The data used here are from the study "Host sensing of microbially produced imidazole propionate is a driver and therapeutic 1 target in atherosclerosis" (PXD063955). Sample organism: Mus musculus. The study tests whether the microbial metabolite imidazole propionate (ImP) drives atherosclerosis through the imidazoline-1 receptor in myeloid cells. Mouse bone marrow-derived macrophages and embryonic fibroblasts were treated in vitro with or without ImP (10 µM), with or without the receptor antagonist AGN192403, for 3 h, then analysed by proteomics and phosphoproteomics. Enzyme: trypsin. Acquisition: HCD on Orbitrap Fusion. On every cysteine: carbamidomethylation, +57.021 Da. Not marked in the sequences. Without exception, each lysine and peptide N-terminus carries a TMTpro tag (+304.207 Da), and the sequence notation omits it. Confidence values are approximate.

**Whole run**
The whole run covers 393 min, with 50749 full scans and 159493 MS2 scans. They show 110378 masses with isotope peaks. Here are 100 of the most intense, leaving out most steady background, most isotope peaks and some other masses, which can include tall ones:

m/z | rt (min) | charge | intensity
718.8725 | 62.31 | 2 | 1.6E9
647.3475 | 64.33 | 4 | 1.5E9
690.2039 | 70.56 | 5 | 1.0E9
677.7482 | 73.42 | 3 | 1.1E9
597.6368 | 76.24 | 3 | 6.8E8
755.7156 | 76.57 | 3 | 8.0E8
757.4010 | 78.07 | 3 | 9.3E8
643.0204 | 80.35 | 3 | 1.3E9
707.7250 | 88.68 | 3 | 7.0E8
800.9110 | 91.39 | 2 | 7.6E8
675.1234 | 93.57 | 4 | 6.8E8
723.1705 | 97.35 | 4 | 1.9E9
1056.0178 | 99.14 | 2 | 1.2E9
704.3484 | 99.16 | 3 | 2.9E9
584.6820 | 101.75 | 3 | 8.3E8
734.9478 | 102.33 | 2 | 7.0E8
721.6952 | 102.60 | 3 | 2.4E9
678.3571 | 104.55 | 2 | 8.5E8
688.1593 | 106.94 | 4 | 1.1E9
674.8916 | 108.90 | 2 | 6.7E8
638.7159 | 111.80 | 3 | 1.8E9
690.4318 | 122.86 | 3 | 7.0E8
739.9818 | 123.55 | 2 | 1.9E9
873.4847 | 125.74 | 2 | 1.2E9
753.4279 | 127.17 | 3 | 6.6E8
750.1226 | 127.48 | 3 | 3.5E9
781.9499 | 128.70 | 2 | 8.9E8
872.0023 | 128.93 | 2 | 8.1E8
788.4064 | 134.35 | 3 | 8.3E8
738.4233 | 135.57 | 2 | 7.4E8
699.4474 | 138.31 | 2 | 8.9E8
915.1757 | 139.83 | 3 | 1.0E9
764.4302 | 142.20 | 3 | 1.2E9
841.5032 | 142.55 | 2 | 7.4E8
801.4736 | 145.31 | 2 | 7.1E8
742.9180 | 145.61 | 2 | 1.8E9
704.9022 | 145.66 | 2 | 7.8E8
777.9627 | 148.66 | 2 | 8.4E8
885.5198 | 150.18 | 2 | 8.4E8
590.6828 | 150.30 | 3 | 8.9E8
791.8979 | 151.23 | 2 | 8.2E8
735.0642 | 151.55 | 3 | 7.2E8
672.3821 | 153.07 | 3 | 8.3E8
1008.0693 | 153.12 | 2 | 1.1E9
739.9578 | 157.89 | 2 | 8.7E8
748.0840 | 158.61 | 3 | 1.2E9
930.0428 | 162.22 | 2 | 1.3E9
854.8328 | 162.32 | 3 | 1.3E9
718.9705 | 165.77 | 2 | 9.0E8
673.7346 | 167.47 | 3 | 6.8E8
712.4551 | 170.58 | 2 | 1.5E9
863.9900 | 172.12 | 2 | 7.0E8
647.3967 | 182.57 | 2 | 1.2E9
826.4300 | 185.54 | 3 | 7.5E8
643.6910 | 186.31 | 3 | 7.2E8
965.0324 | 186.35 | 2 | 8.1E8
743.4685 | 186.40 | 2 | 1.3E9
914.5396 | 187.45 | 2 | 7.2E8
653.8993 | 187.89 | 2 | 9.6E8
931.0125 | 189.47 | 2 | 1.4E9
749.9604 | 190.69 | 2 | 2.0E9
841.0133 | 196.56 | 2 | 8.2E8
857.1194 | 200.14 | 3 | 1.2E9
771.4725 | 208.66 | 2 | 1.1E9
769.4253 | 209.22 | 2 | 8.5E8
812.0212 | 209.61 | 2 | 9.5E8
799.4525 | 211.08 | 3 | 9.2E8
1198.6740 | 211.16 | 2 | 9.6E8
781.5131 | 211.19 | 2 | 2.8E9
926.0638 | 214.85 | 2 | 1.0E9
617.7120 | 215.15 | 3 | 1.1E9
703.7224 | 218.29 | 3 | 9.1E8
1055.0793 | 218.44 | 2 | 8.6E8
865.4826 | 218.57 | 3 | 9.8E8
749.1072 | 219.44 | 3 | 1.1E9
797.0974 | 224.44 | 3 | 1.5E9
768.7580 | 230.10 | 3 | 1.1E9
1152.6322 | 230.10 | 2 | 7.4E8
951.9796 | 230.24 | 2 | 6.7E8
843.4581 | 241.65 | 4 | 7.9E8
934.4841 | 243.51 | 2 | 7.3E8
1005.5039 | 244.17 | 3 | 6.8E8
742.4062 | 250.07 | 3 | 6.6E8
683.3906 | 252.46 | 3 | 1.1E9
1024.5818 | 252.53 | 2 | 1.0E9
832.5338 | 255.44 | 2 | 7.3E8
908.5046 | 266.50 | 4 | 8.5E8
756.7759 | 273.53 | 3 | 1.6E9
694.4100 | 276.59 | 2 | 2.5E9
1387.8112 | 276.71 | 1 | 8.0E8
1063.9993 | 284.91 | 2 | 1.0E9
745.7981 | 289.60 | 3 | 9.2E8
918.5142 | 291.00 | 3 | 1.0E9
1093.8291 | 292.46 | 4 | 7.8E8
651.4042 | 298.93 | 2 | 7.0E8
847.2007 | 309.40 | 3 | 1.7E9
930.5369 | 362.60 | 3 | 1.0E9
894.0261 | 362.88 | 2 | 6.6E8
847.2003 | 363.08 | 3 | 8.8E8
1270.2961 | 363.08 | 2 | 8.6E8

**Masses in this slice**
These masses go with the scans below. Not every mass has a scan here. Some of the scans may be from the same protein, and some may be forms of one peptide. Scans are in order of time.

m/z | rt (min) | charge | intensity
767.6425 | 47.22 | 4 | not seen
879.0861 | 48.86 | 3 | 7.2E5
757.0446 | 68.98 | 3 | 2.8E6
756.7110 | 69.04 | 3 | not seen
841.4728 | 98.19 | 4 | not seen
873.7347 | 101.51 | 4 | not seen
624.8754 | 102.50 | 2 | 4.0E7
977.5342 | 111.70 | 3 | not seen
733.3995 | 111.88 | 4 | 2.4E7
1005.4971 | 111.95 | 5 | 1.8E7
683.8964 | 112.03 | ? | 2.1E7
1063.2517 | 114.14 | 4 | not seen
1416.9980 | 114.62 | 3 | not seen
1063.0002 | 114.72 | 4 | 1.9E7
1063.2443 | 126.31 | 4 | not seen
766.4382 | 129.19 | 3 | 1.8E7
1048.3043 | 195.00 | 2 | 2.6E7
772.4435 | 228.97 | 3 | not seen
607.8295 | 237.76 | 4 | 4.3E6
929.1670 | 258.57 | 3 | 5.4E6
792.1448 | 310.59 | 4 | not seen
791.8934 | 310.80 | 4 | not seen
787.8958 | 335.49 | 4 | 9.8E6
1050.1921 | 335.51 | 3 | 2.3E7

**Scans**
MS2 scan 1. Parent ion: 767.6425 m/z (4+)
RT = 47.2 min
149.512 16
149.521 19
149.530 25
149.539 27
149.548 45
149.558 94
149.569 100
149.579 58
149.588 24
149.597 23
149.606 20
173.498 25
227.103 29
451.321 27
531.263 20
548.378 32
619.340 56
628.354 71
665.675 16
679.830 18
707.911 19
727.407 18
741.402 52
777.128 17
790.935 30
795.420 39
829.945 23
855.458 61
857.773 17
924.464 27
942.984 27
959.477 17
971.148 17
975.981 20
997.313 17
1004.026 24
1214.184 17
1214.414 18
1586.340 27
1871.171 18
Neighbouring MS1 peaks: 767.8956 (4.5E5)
Candidate: KSCAAEPEVEPEAHEGDGDK, very likely, 90%
Protein: Hepatoma-derived growth factor (Hdgf, P51859)
Interpreted peaks:
mz,ion
451.321,y1
531.263,y7(2+)
628.354,b6(2+)
679.830,y10(2+)
741.402,b8(2+)
790.935,b9(2+)
795.420,y5
855.458,b10(2+)
924.464,y6
1004.026,b13(2+)

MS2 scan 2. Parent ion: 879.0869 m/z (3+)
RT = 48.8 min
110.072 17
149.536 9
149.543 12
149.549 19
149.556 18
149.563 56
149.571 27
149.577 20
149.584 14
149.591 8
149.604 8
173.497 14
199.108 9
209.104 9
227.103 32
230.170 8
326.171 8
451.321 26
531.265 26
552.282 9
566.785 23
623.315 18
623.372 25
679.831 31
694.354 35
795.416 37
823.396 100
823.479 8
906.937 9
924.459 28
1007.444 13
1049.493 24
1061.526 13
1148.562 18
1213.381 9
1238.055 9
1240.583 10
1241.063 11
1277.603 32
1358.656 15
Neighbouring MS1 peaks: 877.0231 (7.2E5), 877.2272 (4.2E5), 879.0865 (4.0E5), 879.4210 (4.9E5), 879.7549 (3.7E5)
Against scan 1, the neutral mass is about 432.30 Da lighter. The peaks in common include scan 1's y1, y5, y6, y7(2+) and y10(2+).
Candidate: SCAAEPEVEPEAHEGDGDK, near certain, 99%
Protein: Hepatoma-derived growth factor (Hdgf, P51859)
Interpreted peaks:
mz,ion
110.072,imm H
199.108,internal EP-28
209.104,internal AH
227.103,internal EP
326.171,internal PEV
451.321,y1
531.265,y7(2+)
552.282,b2
566.785,y8(2+)
623.315,b3
623.372,y3
679.831,y10(2+)
694.354,b4
795.416,y5
823.396,b5
906.937,y14(2+)
924.459,y6
1049.493,b7
1061.526,y7
1148.562,b8
1277.603,b9
1358.656,y10

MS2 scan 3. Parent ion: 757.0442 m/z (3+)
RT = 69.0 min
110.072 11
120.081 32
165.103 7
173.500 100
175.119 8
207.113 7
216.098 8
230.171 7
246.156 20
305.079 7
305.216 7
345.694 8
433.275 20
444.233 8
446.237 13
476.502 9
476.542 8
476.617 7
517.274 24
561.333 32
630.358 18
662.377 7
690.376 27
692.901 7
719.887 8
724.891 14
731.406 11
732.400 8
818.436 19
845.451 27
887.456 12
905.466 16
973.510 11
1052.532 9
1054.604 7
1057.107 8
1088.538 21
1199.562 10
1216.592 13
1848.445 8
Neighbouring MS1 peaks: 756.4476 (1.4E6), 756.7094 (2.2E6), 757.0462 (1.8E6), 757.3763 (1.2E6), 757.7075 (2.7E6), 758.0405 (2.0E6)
Candidate: QQEQSFQDQNTLAAEAR selected as M+1, near certain, 99%
Protein: tRNA-splicing endonuclease subunit Sen34 (Tsen34, Q8BMZ5)
Interpreted peaks:
mz,ion
120.081,imm F
175.119,y1
216.098,internal QS
246.156,y2
305.216,whole tag
433.275,b1
446.237,y4
517.274,y5
561.333,b2
630.358,y6
662.377,a3
690.376,b3
731.406,y7
818.436,b4
845.451,y8
887.456,b5-18
905.466,b5
973.510,y9
1052.532,b6
1088.538,y10
1199.562,y11-17
1216.592,y11

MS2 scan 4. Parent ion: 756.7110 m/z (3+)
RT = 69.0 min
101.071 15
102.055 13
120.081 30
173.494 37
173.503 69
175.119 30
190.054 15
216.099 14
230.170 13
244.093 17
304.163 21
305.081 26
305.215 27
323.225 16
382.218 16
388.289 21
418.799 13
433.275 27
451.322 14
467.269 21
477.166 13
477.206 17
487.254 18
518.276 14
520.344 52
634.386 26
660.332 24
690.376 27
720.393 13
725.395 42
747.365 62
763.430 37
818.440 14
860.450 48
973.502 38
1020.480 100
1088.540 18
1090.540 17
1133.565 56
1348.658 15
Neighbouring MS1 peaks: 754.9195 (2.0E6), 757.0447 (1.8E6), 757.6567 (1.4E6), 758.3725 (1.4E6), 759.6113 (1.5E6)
Candidate: QQEQSFQDQNTLAAEAR, very likely, 90%
Protein: tRNA-splicing endonuclease subunit Sen34 (Tsen34, Q8BMZ5)
Interpreted peaks:
mz,ion
101.071,imm Q
102.055,imm E
120.081,imm F
175.119,y1
305.215,whole tag
433.275,b1
487.254,y9(2+)
690.376,b3
818.440,b4
973.502,y9
1088.540,y10

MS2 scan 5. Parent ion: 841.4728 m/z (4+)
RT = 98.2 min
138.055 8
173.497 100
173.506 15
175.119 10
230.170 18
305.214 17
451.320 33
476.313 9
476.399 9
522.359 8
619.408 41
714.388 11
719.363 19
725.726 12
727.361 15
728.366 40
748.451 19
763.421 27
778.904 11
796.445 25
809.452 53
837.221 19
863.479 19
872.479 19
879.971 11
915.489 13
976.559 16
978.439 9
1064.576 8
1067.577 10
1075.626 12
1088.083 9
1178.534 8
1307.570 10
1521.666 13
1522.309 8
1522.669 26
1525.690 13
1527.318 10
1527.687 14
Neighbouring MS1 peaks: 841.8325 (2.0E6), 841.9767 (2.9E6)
Candidate: KGSAEGSSDEEGKLVIDEPAK, near certain, 99%
Protein: Hepatoma-derived growth factor (Hdgf, P51859)
Interpreted peaks:
mz,ion
305.214,whole tag
451.320,y1
522.359,y2
619.408,y3
714.388,b9(2+)
725.726,b13(3+)
748.451,y4
763.421,b14(3+)
778.904,b10(2+)
796.445,b15(3+)
837.221,precursor-17(4+)
863.479,y5
872.479,b17(3+)
915.489,b18(3+)
976.559,y6
1075.626,y7
1088.083,b13(2+)

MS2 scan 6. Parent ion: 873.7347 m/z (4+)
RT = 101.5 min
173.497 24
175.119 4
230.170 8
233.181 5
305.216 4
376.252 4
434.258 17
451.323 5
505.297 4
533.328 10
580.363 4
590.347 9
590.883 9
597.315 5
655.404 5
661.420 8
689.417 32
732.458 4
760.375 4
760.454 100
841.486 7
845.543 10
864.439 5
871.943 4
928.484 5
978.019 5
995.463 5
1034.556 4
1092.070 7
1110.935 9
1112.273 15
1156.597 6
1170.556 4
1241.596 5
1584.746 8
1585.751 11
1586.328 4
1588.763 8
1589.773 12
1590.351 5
Candidate: GSAEGSSDEEGKLVIDEPAKEK, very likely, 90%
Protein: Hepatoma-derived growth factor (Hdgf, P51859)
Interpreted peaks:
mz,ion
305.216,whole tag
451.323,y1
580.363,y2
590.883,y5(2+)
655.404,y6(2+)
732.458,internal EGKL
760.454,y8-18(2+)
871.943,b12(2+)
928.484,b13(2+)
978.019,b14(2+)
995.463,b8
1034.556,b15(2+)
1092.070,b16(2+)
1156.597,b17(2+)

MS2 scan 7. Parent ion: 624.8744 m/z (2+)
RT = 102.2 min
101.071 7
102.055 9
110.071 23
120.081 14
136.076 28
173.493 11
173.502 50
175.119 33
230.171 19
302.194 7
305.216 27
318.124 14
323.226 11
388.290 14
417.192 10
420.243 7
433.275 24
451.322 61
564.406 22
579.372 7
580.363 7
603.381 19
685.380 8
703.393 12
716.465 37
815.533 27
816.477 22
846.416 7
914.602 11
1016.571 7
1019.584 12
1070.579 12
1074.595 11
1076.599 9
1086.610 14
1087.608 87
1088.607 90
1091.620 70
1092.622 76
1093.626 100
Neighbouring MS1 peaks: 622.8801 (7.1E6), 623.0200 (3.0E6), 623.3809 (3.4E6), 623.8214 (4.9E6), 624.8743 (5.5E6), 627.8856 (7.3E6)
Candidate: QLGLVVCR, near certain, 99%
Protein: U6 snRNA-associated Sm-like protein LSm7 (Lsm7, Q9CQQ8)
Interpreted peaks:
mz,ion
101.071,imm Q
175.119,y1
305.216,whole tag
318.124,y2-17
417.192,y3-17
433.275,b1
603.381,b3
703.393,y6
716.465,b4
815.533,b5
816.477,y7
914.602,b6

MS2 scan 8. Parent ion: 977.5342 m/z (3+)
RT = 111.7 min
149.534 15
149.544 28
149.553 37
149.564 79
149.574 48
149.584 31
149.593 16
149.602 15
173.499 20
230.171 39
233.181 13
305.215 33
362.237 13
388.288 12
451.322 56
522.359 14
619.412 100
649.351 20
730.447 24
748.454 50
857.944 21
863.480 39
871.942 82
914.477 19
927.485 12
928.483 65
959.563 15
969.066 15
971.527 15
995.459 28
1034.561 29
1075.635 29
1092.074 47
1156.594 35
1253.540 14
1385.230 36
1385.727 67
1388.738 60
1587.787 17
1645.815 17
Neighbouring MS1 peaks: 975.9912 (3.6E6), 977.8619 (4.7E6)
Against scan 5, the neutral mass is about 432.28 Da lighter. The peaks in common include that scan's y1, y2, y3, y4, y5 and y7. Shifted by that mass, divided by the ion's charge: that scan's b13(2+) to 871.942 (b12(2+) here).
Candidate: GSAEGSSDEEGKLVIDEPAK, near certain, 99%
Protein: Hepatoma-derived growth factor (Hdgf, P51859)
Interpreted peaks:
mz,ion
305.215,whole tag
362.237,b1
451.322,y1
522.359,y2
619.412,y3
649.351,b4
730.447,y4-18
748.454,y4
863.480,y5
871.942,b12(2+)
928.483,b13(2+)
959.563,y12-18(2+)
971.527,precursor-18(3+)
995.459,b8
1034.561,b15(2+)
1075.635,y7
1092.074,b16(2+)
1156.594,b17(2+)
1253.540,b10

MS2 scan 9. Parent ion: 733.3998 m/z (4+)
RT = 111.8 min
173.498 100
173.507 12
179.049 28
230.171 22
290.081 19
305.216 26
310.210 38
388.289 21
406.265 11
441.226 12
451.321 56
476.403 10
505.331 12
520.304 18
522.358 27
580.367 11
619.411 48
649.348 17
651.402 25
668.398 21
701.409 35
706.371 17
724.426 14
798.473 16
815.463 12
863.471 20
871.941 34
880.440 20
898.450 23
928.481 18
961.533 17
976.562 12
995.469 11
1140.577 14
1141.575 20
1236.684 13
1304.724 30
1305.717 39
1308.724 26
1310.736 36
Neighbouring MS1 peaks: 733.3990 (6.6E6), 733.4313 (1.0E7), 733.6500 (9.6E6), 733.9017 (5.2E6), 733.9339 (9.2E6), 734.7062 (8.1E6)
The same neutral mass as scan 8, in a different charge state and at about the same time. Shared peaks include scan 8's b4, b8, b12(2+), b13(2+), y1, y2 and y3.
Candidate: GSAEGSSDEEGKLVIDEPAK, near certain, 99%
Protein: Hepatoma-derived growth factor (Hdgf, P51859)
Interpreted peaks:
mz,ion
305.216,whole tag
310.210,y3(2+)
451.321,y1
505.331,y2-17
520.304,b3
522.358,y2
619.411,y3
649.348,b4
706.371,b5
871.941,b12(2+)
880.440,b7
928.481,b13(2+)
976.562,y6
995.469,b8
Probably mixed in: TVYFAEK/2 at m/z 733.43, with y2 580.367, y3 651.402, b3 668.398, y4 798.473, b4 815.463, y5 961.533

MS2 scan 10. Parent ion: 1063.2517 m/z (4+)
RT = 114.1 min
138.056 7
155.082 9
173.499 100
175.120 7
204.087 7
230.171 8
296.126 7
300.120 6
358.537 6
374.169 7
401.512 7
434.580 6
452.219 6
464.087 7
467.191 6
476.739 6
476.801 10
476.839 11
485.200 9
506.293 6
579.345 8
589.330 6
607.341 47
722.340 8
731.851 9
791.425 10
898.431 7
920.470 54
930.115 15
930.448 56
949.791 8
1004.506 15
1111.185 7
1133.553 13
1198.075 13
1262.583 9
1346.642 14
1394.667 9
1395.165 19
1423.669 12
Candidate: NSTPSEPDSGQGPPAEEEEGEEEAAKEEAEAQ(deam)GVR, likely, 70%; other, long shot, 30%
Protein: Hepatoma-derived growth factor (Hdgf, P51859), if the peptide is right
Interpreted peaks:
mz,ion
155.082,internal GP
175.120,y1
300.120,internal PDS
485.200,internal PDSGQ
506.293,b2
579.345,a3
589.330,b3-18
607.341,b3
791.425,b5
920.470,b6
930.448,y23(3+)
1004.506,y16(2+)
1133.553,y18(2+)
1198.075,y19(2+)
1262.583,y20(2+)
1346.642,y22(2+)
1395.165,y23(2+)
1423.669,y24(2+)

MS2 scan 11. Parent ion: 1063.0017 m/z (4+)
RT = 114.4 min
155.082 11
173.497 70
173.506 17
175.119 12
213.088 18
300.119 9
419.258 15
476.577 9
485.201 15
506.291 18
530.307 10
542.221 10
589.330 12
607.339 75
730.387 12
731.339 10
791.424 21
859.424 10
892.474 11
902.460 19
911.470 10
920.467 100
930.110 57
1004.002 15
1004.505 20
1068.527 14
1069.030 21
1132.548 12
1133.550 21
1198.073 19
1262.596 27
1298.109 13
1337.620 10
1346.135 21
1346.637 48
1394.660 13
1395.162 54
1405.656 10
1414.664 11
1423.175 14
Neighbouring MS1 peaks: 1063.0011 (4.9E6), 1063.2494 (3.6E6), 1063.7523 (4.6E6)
Candidate: NSTPSEPDSGQGPPAEEEEGEEEAAKEEAEAQGVR, very likely, 90%
Protein: Hepatoma-derived growth factor (Hdgf, P51859)
Interpreted peaks:
mz,ion
155.082,internal GP
175.119,y1
213.088,internal PD
300.119,internal PDS
419.258,b1
485.201,internal PDSGQ
506.291,b2
530.307,y5
542.221,internal PDSGQG
589.330,b3-18
607.339,b3
730.387,y7
791.424,b5
859.424,y8
892.474,a6
902.460,b6-18
920.467,b6
930.110,y23(3+)
1004.002,y16(2+)
1004.505,y16(2+)+i
1068.527,y17(2+)
1069.030,y17(2+)+i
1132.548,b8
1337.620,y22-17(2+)
1346.135,y22(2+)
1346.637,y22(2+)+i
1394.660,y23(2+)
1414.664,y24-17(2+)
1423.175,y24(2+)

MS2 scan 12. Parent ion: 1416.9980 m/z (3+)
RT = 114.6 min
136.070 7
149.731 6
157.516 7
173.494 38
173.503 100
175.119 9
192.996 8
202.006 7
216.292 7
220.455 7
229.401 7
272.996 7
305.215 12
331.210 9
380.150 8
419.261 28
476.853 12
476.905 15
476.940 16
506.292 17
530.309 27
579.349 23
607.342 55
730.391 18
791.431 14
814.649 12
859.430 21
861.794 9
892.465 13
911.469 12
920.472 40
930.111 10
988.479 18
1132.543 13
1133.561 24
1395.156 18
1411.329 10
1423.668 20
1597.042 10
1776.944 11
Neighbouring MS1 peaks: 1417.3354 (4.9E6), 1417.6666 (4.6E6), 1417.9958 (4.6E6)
Same neutral mass as scan 11, in a different charge state and at about the same time. Shared peaks include that scan's b3, b5, b6, b8, y1, y5, y7 and y8.
Candidate: NSTPSEPDSGQGPPAEEEEGEEEAAKEEAEAQGVR, very likely, 90%
Protein: Hepatoma-derived growth factor (Hdgf, P51859)
Interpreted peaks:
mz,ion
175.119,y1
305.215,whole tag
331.210,y3
419.261,b1
506.292,b2
530.309,y5
579.349,a3
607.342,b3
730.391,y7
791.431,b5
859.430,y8
920.472,b6
988.479,y9
1132.543,b8
1411.329,precursor-17(3+)

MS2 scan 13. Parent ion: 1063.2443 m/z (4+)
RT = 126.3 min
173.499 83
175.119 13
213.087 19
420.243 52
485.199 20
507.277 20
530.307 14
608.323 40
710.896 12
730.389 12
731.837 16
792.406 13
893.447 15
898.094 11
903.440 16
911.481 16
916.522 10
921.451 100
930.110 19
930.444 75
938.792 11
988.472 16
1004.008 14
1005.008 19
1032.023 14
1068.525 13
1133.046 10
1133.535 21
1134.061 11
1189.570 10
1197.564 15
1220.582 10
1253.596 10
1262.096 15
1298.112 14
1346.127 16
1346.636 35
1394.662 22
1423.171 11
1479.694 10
Relative to scan 11, the neutral mass is about 0.97 Da heavier. The peaks in common include that scan's y5, y7, y16(2+), y17(2+), y22(2+), y23(2+), y23(3+) and y24(2+). Shifted by that mass: scan 11's b3 to 608.323, b5 to 792.406, b6 to 921.451, b8 to 1133.535.
Candidate: N(deam)STPSEPDSGQGPPAEEEEGEEEAAKEEAEAQGVR, near certain, 99%
Protein: Hepatoma-derived growth factor (Hdgf, P51859)
Interpreted peaks:
mz,ion
175.119,y1
213.087,internal PD
420.243,b1
485.199,internal PDSGQ
507.277,b2
530.307,y5
608.323,b3
710.896,y10(2+)
730.389,y7
792.406,b5
903.440,b6-18
921.451,b6
930.110,y23(3+)
988.472,y9
1004.008,y16(2+)
1068.525,y17(2+)
1133.046,y18(2+)
1133.535,b8
1197.564,y19(2+)
1253.596,y20-17(2+)
1262.096,y20(2+)
1346.127,y22(2+)
1346.636,y22(2+)+i
1394.662,y23(2+)
1423.171,y24(2+)

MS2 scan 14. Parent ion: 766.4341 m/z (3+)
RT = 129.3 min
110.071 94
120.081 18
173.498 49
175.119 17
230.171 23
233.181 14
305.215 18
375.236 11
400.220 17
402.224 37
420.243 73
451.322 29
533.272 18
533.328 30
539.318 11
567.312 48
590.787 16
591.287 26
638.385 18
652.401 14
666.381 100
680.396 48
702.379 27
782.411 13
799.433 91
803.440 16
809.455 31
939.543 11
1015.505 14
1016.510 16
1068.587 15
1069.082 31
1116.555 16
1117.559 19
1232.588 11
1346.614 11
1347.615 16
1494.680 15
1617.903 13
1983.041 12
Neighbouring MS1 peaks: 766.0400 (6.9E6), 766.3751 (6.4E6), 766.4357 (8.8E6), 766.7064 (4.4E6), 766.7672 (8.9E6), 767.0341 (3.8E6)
Candidate: DLFPYEESKEK, very likely, 90%
Protein: Hepatoma-derived growth factor (Hdgf, P51859)
Interpreted peaks:
mz,ion
120.081,imm F
305.215,whole tag
420.243,b1
451.322,y1
533.328,b2
652.401,a3
680.396,b3
809.455,y8(2+)
1617.903,y8
Probably mixed in: DFVHFDDTSEPPTETVR/3 at m/z 766.04, with y1 175.119, y3 375.236, b2 567.312, b3 666.381, y6 702.379, y7 799.433, b4 803.440, y9 1015.505, y10 1116.555, y12 1346.614

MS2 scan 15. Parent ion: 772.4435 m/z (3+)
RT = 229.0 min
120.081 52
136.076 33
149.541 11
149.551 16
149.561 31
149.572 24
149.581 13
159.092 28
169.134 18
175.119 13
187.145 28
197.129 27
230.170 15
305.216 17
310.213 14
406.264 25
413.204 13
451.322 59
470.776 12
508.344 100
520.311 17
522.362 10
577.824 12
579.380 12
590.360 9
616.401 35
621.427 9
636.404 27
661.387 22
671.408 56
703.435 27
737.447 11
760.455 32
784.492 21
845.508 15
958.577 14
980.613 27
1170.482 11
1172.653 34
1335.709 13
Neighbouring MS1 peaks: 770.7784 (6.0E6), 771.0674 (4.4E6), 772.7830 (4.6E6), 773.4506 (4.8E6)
Candidate: TPLSGPTVDYPVLYGK, near certain, 99%
Protein: E3 SUMO-protein ligase PIAS4 (Pias4, Q9JM05)
Interpreted peaks:
mz,ion
136.076,imm Y
169.134,internal PV-28
197.129,internal PV
305.216,whole tag
310.213,internal PVL
406.264,b1
413.204,internal PTVD
451.322,y1
508.344,y2
616.401,b3
671.408,y3
703.435,b4
760.455,b5
784.492,y4
980.613,y6
1172.653,b9
1335.709,b10

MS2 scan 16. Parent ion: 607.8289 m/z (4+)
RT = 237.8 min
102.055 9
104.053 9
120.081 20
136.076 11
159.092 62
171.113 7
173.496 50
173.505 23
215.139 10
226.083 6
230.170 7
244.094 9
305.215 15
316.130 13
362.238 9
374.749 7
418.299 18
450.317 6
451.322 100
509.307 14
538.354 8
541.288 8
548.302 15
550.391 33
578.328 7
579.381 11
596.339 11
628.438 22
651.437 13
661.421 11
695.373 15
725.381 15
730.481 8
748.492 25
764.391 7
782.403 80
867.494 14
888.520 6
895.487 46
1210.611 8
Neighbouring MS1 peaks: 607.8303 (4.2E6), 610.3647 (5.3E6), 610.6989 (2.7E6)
Candidate: GFSEGLWEIENNPTVK, near certain, 99%
Protein: Hepatoma-derived growth factor (Hdgf, P51859)
Interpreted peaks:
mz,ion
102.055,imm E
120.081,imm F
159.092,imm W
171.113,internal GL
226.083,internal EN-18
244.094,internal EN
305.215,whole tag
316.130,internal WE
362.238,b1
374.749,y4(2+)
451.322,y1
509.307,b2
550.391,y2
578.328,b3-18
596.339,b3
651.437,y3
725.381,b4
730.481,y4-18
748.492,y4
764.391,b5-18
782.403,b5
867.494,a6
895.487,b6
1210.611,b8

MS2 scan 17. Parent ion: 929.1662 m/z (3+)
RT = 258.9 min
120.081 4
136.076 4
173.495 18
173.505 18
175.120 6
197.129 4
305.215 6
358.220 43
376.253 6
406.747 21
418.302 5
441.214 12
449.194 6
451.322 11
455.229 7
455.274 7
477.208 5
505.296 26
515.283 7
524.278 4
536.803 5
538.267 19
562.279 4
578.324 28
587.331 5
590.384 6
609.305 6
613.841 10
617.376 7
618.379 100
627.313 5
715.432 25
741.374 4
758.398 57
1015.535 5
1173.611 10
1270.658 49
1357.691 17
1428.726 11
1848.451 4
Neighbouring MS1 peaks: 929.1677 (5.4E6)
Candidate: AELPPPYTAIASPGTSGIPVINCR, near certain, 99%
Protein: Type 2 phosphatidylinositol 4,5-bisphosphate 4-phosphatase (Pip4p2, Q9CZX7)
Interpreted peaks:
mz,ion
136.076,imm Y
175.120,y1
197.129,internal PV
305.215,whole tag
376.253,b1
449.194,y3
455.229,internal PPPY
505.296,b2
562.279,y4
590.384,a3
618.379,b3
627.313,internal PPPYTA
715.432,b4
741.374,y6-17
758.398,y6
1015.535,y9
1173.611,y11
1270.658,y12
1357.691,y13
1428.726,y14

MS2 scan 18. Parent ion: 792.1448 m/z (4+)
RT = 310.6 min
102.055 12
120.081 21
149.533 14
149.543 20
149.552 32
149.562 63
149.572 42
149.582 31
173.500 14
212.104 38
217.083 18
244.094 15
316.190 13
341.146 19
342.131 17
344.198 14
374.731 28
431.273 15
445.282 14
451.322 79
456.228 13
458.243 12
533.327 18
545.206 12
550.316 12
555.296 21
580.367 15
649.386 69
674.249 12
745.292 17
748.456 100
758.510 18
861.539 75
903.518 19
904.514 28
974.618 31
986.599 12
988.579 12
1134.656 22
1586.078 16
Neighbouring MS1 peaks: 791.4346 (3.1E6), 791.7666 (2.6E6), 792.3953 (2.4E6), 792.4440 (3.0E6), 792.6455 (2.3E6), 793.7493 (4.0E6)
Candidate: GTSVVLICPQDGM(ox)EAIPNPFVQQQDT selected as M+1, toss-up, 50%; other, toss-up, 50%
Protein: U6 snRNA-associated Sm-like protein LSm7 (Lsm7, Q9CQQ8), if the peptide is right
Interpreted peaks:
mz,ion
102.055,y1-18
120.081,imm F
217.083,y2-18
341.146,internal PQD
344.198,internal PFV
456.228,internal PNPF
458.243,internal NPFV
545.206,internal PQDGM(ox)
550.316,b3
555.296,internal PNPFV
649.386,b4
674.249,internal PQDGM(ox)E
748.456,b5
861.539,b6
974.618,b7
1134.656,b8

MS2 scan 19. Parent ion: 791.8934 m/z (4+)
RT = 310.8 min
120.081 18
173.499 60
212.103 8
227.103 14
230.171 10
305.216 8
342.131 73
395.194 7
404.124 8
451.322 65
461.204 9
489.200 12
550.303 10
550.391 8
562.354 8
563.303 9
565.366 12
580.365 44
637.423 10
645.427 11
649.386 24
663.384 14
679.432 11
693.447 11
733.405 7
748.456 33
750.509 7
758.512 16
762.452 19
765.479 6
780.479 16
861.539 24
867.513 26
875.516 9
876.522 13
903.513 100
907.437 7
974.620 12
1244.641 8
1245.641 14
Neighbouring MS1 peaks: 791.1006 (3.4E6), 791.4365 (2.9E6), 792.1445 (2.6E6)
Candidate: GTSVVLICPQDGM(ox)EAIPNPFVQQQDT, toss-up, 60%; other, toss-up, 40%
Protein: U6 snRNA-associated Sm-like protein LSm7 (Lsm7, Q9CQQ8), if the peptide is right
Interpreted peaks:
mz,ion
120.081,imm F
305.216,whole tag
649.386,b4
748.456,b5
861.539,b6
974.620,b7
Probably mixed in: EELGGLPEDFLSSLEK/3 at m/z 791.10, with y1 451.322, b2 563.303, y2 580.365, y3 693.447, b4 733.405, y4 780.479, y5 867.513, b6 903.513

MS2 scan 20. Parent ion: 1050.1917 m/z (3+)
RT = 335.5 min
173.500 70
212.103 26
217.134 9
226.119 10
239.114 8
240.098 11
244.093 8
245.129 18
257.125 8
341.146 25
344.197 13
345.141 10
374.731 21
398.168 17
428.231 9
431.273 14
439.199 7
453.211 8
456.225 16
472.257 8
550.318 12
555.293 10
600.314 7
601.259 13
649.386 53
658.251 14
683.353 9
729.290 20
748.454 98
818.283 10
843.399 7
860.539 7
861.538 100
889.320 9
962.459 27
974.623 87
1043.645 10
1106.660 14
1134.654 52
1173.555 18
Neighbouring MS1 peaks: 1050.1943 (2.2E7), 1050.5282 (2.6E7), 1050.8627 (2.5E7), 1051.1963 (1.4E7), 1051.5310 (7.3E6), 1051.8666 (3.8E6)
Candidate: GTSVVLICPQDGMEAIPNPFVQQQDT, very likely, 90%
Protein: U6 snRNA-associated Sm-like protein LSm7 (Lsm7, Q9CQQ8)
Interpreted peaks:
mz,ion
212.103,internal PN
217.134,internal PF-28
226.119,internal PQ
244.093,internal QD
245.129,internal PF
257.125,internal QQ
341.146,internal PQD
344.197,internal PFV
345.141,y3-18
398.168,internal PQDG
456.225,internal PNPF
472.257,internal PFVQ
550.318,b3
555.293,internal PNPFV
600.314,internal PFVQQ
601.259,y5-18
649.386,b4
658.251,internal PQDGME
683.353,internal PNPFVQ
748.454,b5
861.538,b6
962.459,y8
974.623,b7
1106.660,a8
1134.654,b8
1173.555,y10

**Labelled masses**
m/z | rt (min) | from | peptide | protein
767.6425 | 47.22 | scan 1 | KSCAAEPEVEPEAHEGDGDK | Hdgf
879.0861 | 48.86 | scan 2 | SCAAEPEVEPEAHEGDGDK | Hdgf
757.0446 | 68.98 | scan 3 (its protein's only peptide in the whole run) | QQEQSFQDQNTLAAEAR selected as M+1 | Tsen34 (rests on one peptide)
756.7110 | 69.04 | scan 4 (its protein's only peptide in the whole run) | QQEQSFQDQNTLAAEAR | Tsen34 (rests on one peptide)
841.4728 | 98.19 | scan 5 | KGSAEGSSDEEGKLVIDEPAK | Hdgf
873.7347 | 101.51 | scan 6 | GSAEGSSDEEGKLVIDEPAKEK | Hdgf
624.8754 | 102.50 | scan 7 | QLGLVVCR | Lsm7
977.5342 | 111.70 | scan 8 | GSAEGSSDEEGKLVIDEPAK | Hdgf
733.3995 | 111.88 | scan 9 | GSAEGSSDEEGKLVIDEPAK | Hdgf
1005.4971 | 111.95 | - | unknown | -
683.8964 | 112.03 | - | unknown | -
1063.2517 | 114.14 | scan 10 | NSTPSEPDSGQGPPAEEEEGEEEAAKEEAEAQ(deam)GVR (uncertain) | Hdgf, if the peptide is right
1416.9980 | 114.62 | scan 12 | NSTPSEPDSGQGPPAEEEEGEEEAAKEEAEAQGVR | Hdgf
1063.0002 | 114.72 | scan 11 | NSTPSEPDSGQGPPAEEEEGEEEAAKEEAEAQGVR | Hdgf
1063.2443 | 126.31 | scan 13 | N(deam)STPSEPDSGQGPPAEEEEGEEEAAKEEAEAQGVR | Hdgf
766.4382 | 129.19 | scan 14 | DLFPYEESKEK | Hdgf
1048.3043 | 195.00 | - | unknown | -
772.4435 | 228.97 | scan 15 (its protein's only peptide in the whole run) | TPLSGPTVDYPVLYGK | Pias4 (rests on one peptide)
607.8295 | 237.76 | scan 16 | GFSEGLWEIENNPTVK | Hdgf
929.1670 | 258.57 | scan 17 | AELPPPYTAIASPGTSGIPVINCR | Pip4p2
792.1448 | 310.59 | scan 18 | GTSVVLICPQDGM(ox)EAIPNPFVQQQDT selected as M+1 (only a guess) | Lsm7, if the peptide is right
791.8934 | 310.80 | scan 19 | GTSVVLICPQDGM(ox)EAIPNPFVQQQDT (uncertain) | Lsm7, if the peptide is right
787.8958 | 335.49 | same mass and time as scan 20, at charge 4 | GTSVVLICPQDGMEAIPNPFVQQQDT | Lsm7
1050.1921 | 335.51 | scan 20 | GTSVVLICPQDGMEAIPNPFVQQQDT | Lsm7

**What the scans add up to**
- Scans 1, 2, 5, 6, 8, 9, 11, 12, 13, 14 and 16: 8 peptides of Hepatoma-derived growth factor (Hdgf, P51859). These scans cover residues 62-72, 81-96, 106-148 and 198-232 of its 237 residues. Scan 10 may belong here too.
- Scans 7 and 20: 2 peptides of U6 snRNA-associated Sm-like protein LSm7 (Lsm7, Q9CQQ8). These scans cover residues 70-103 of its 103 residues. Scans 18 and 19 may belong here too.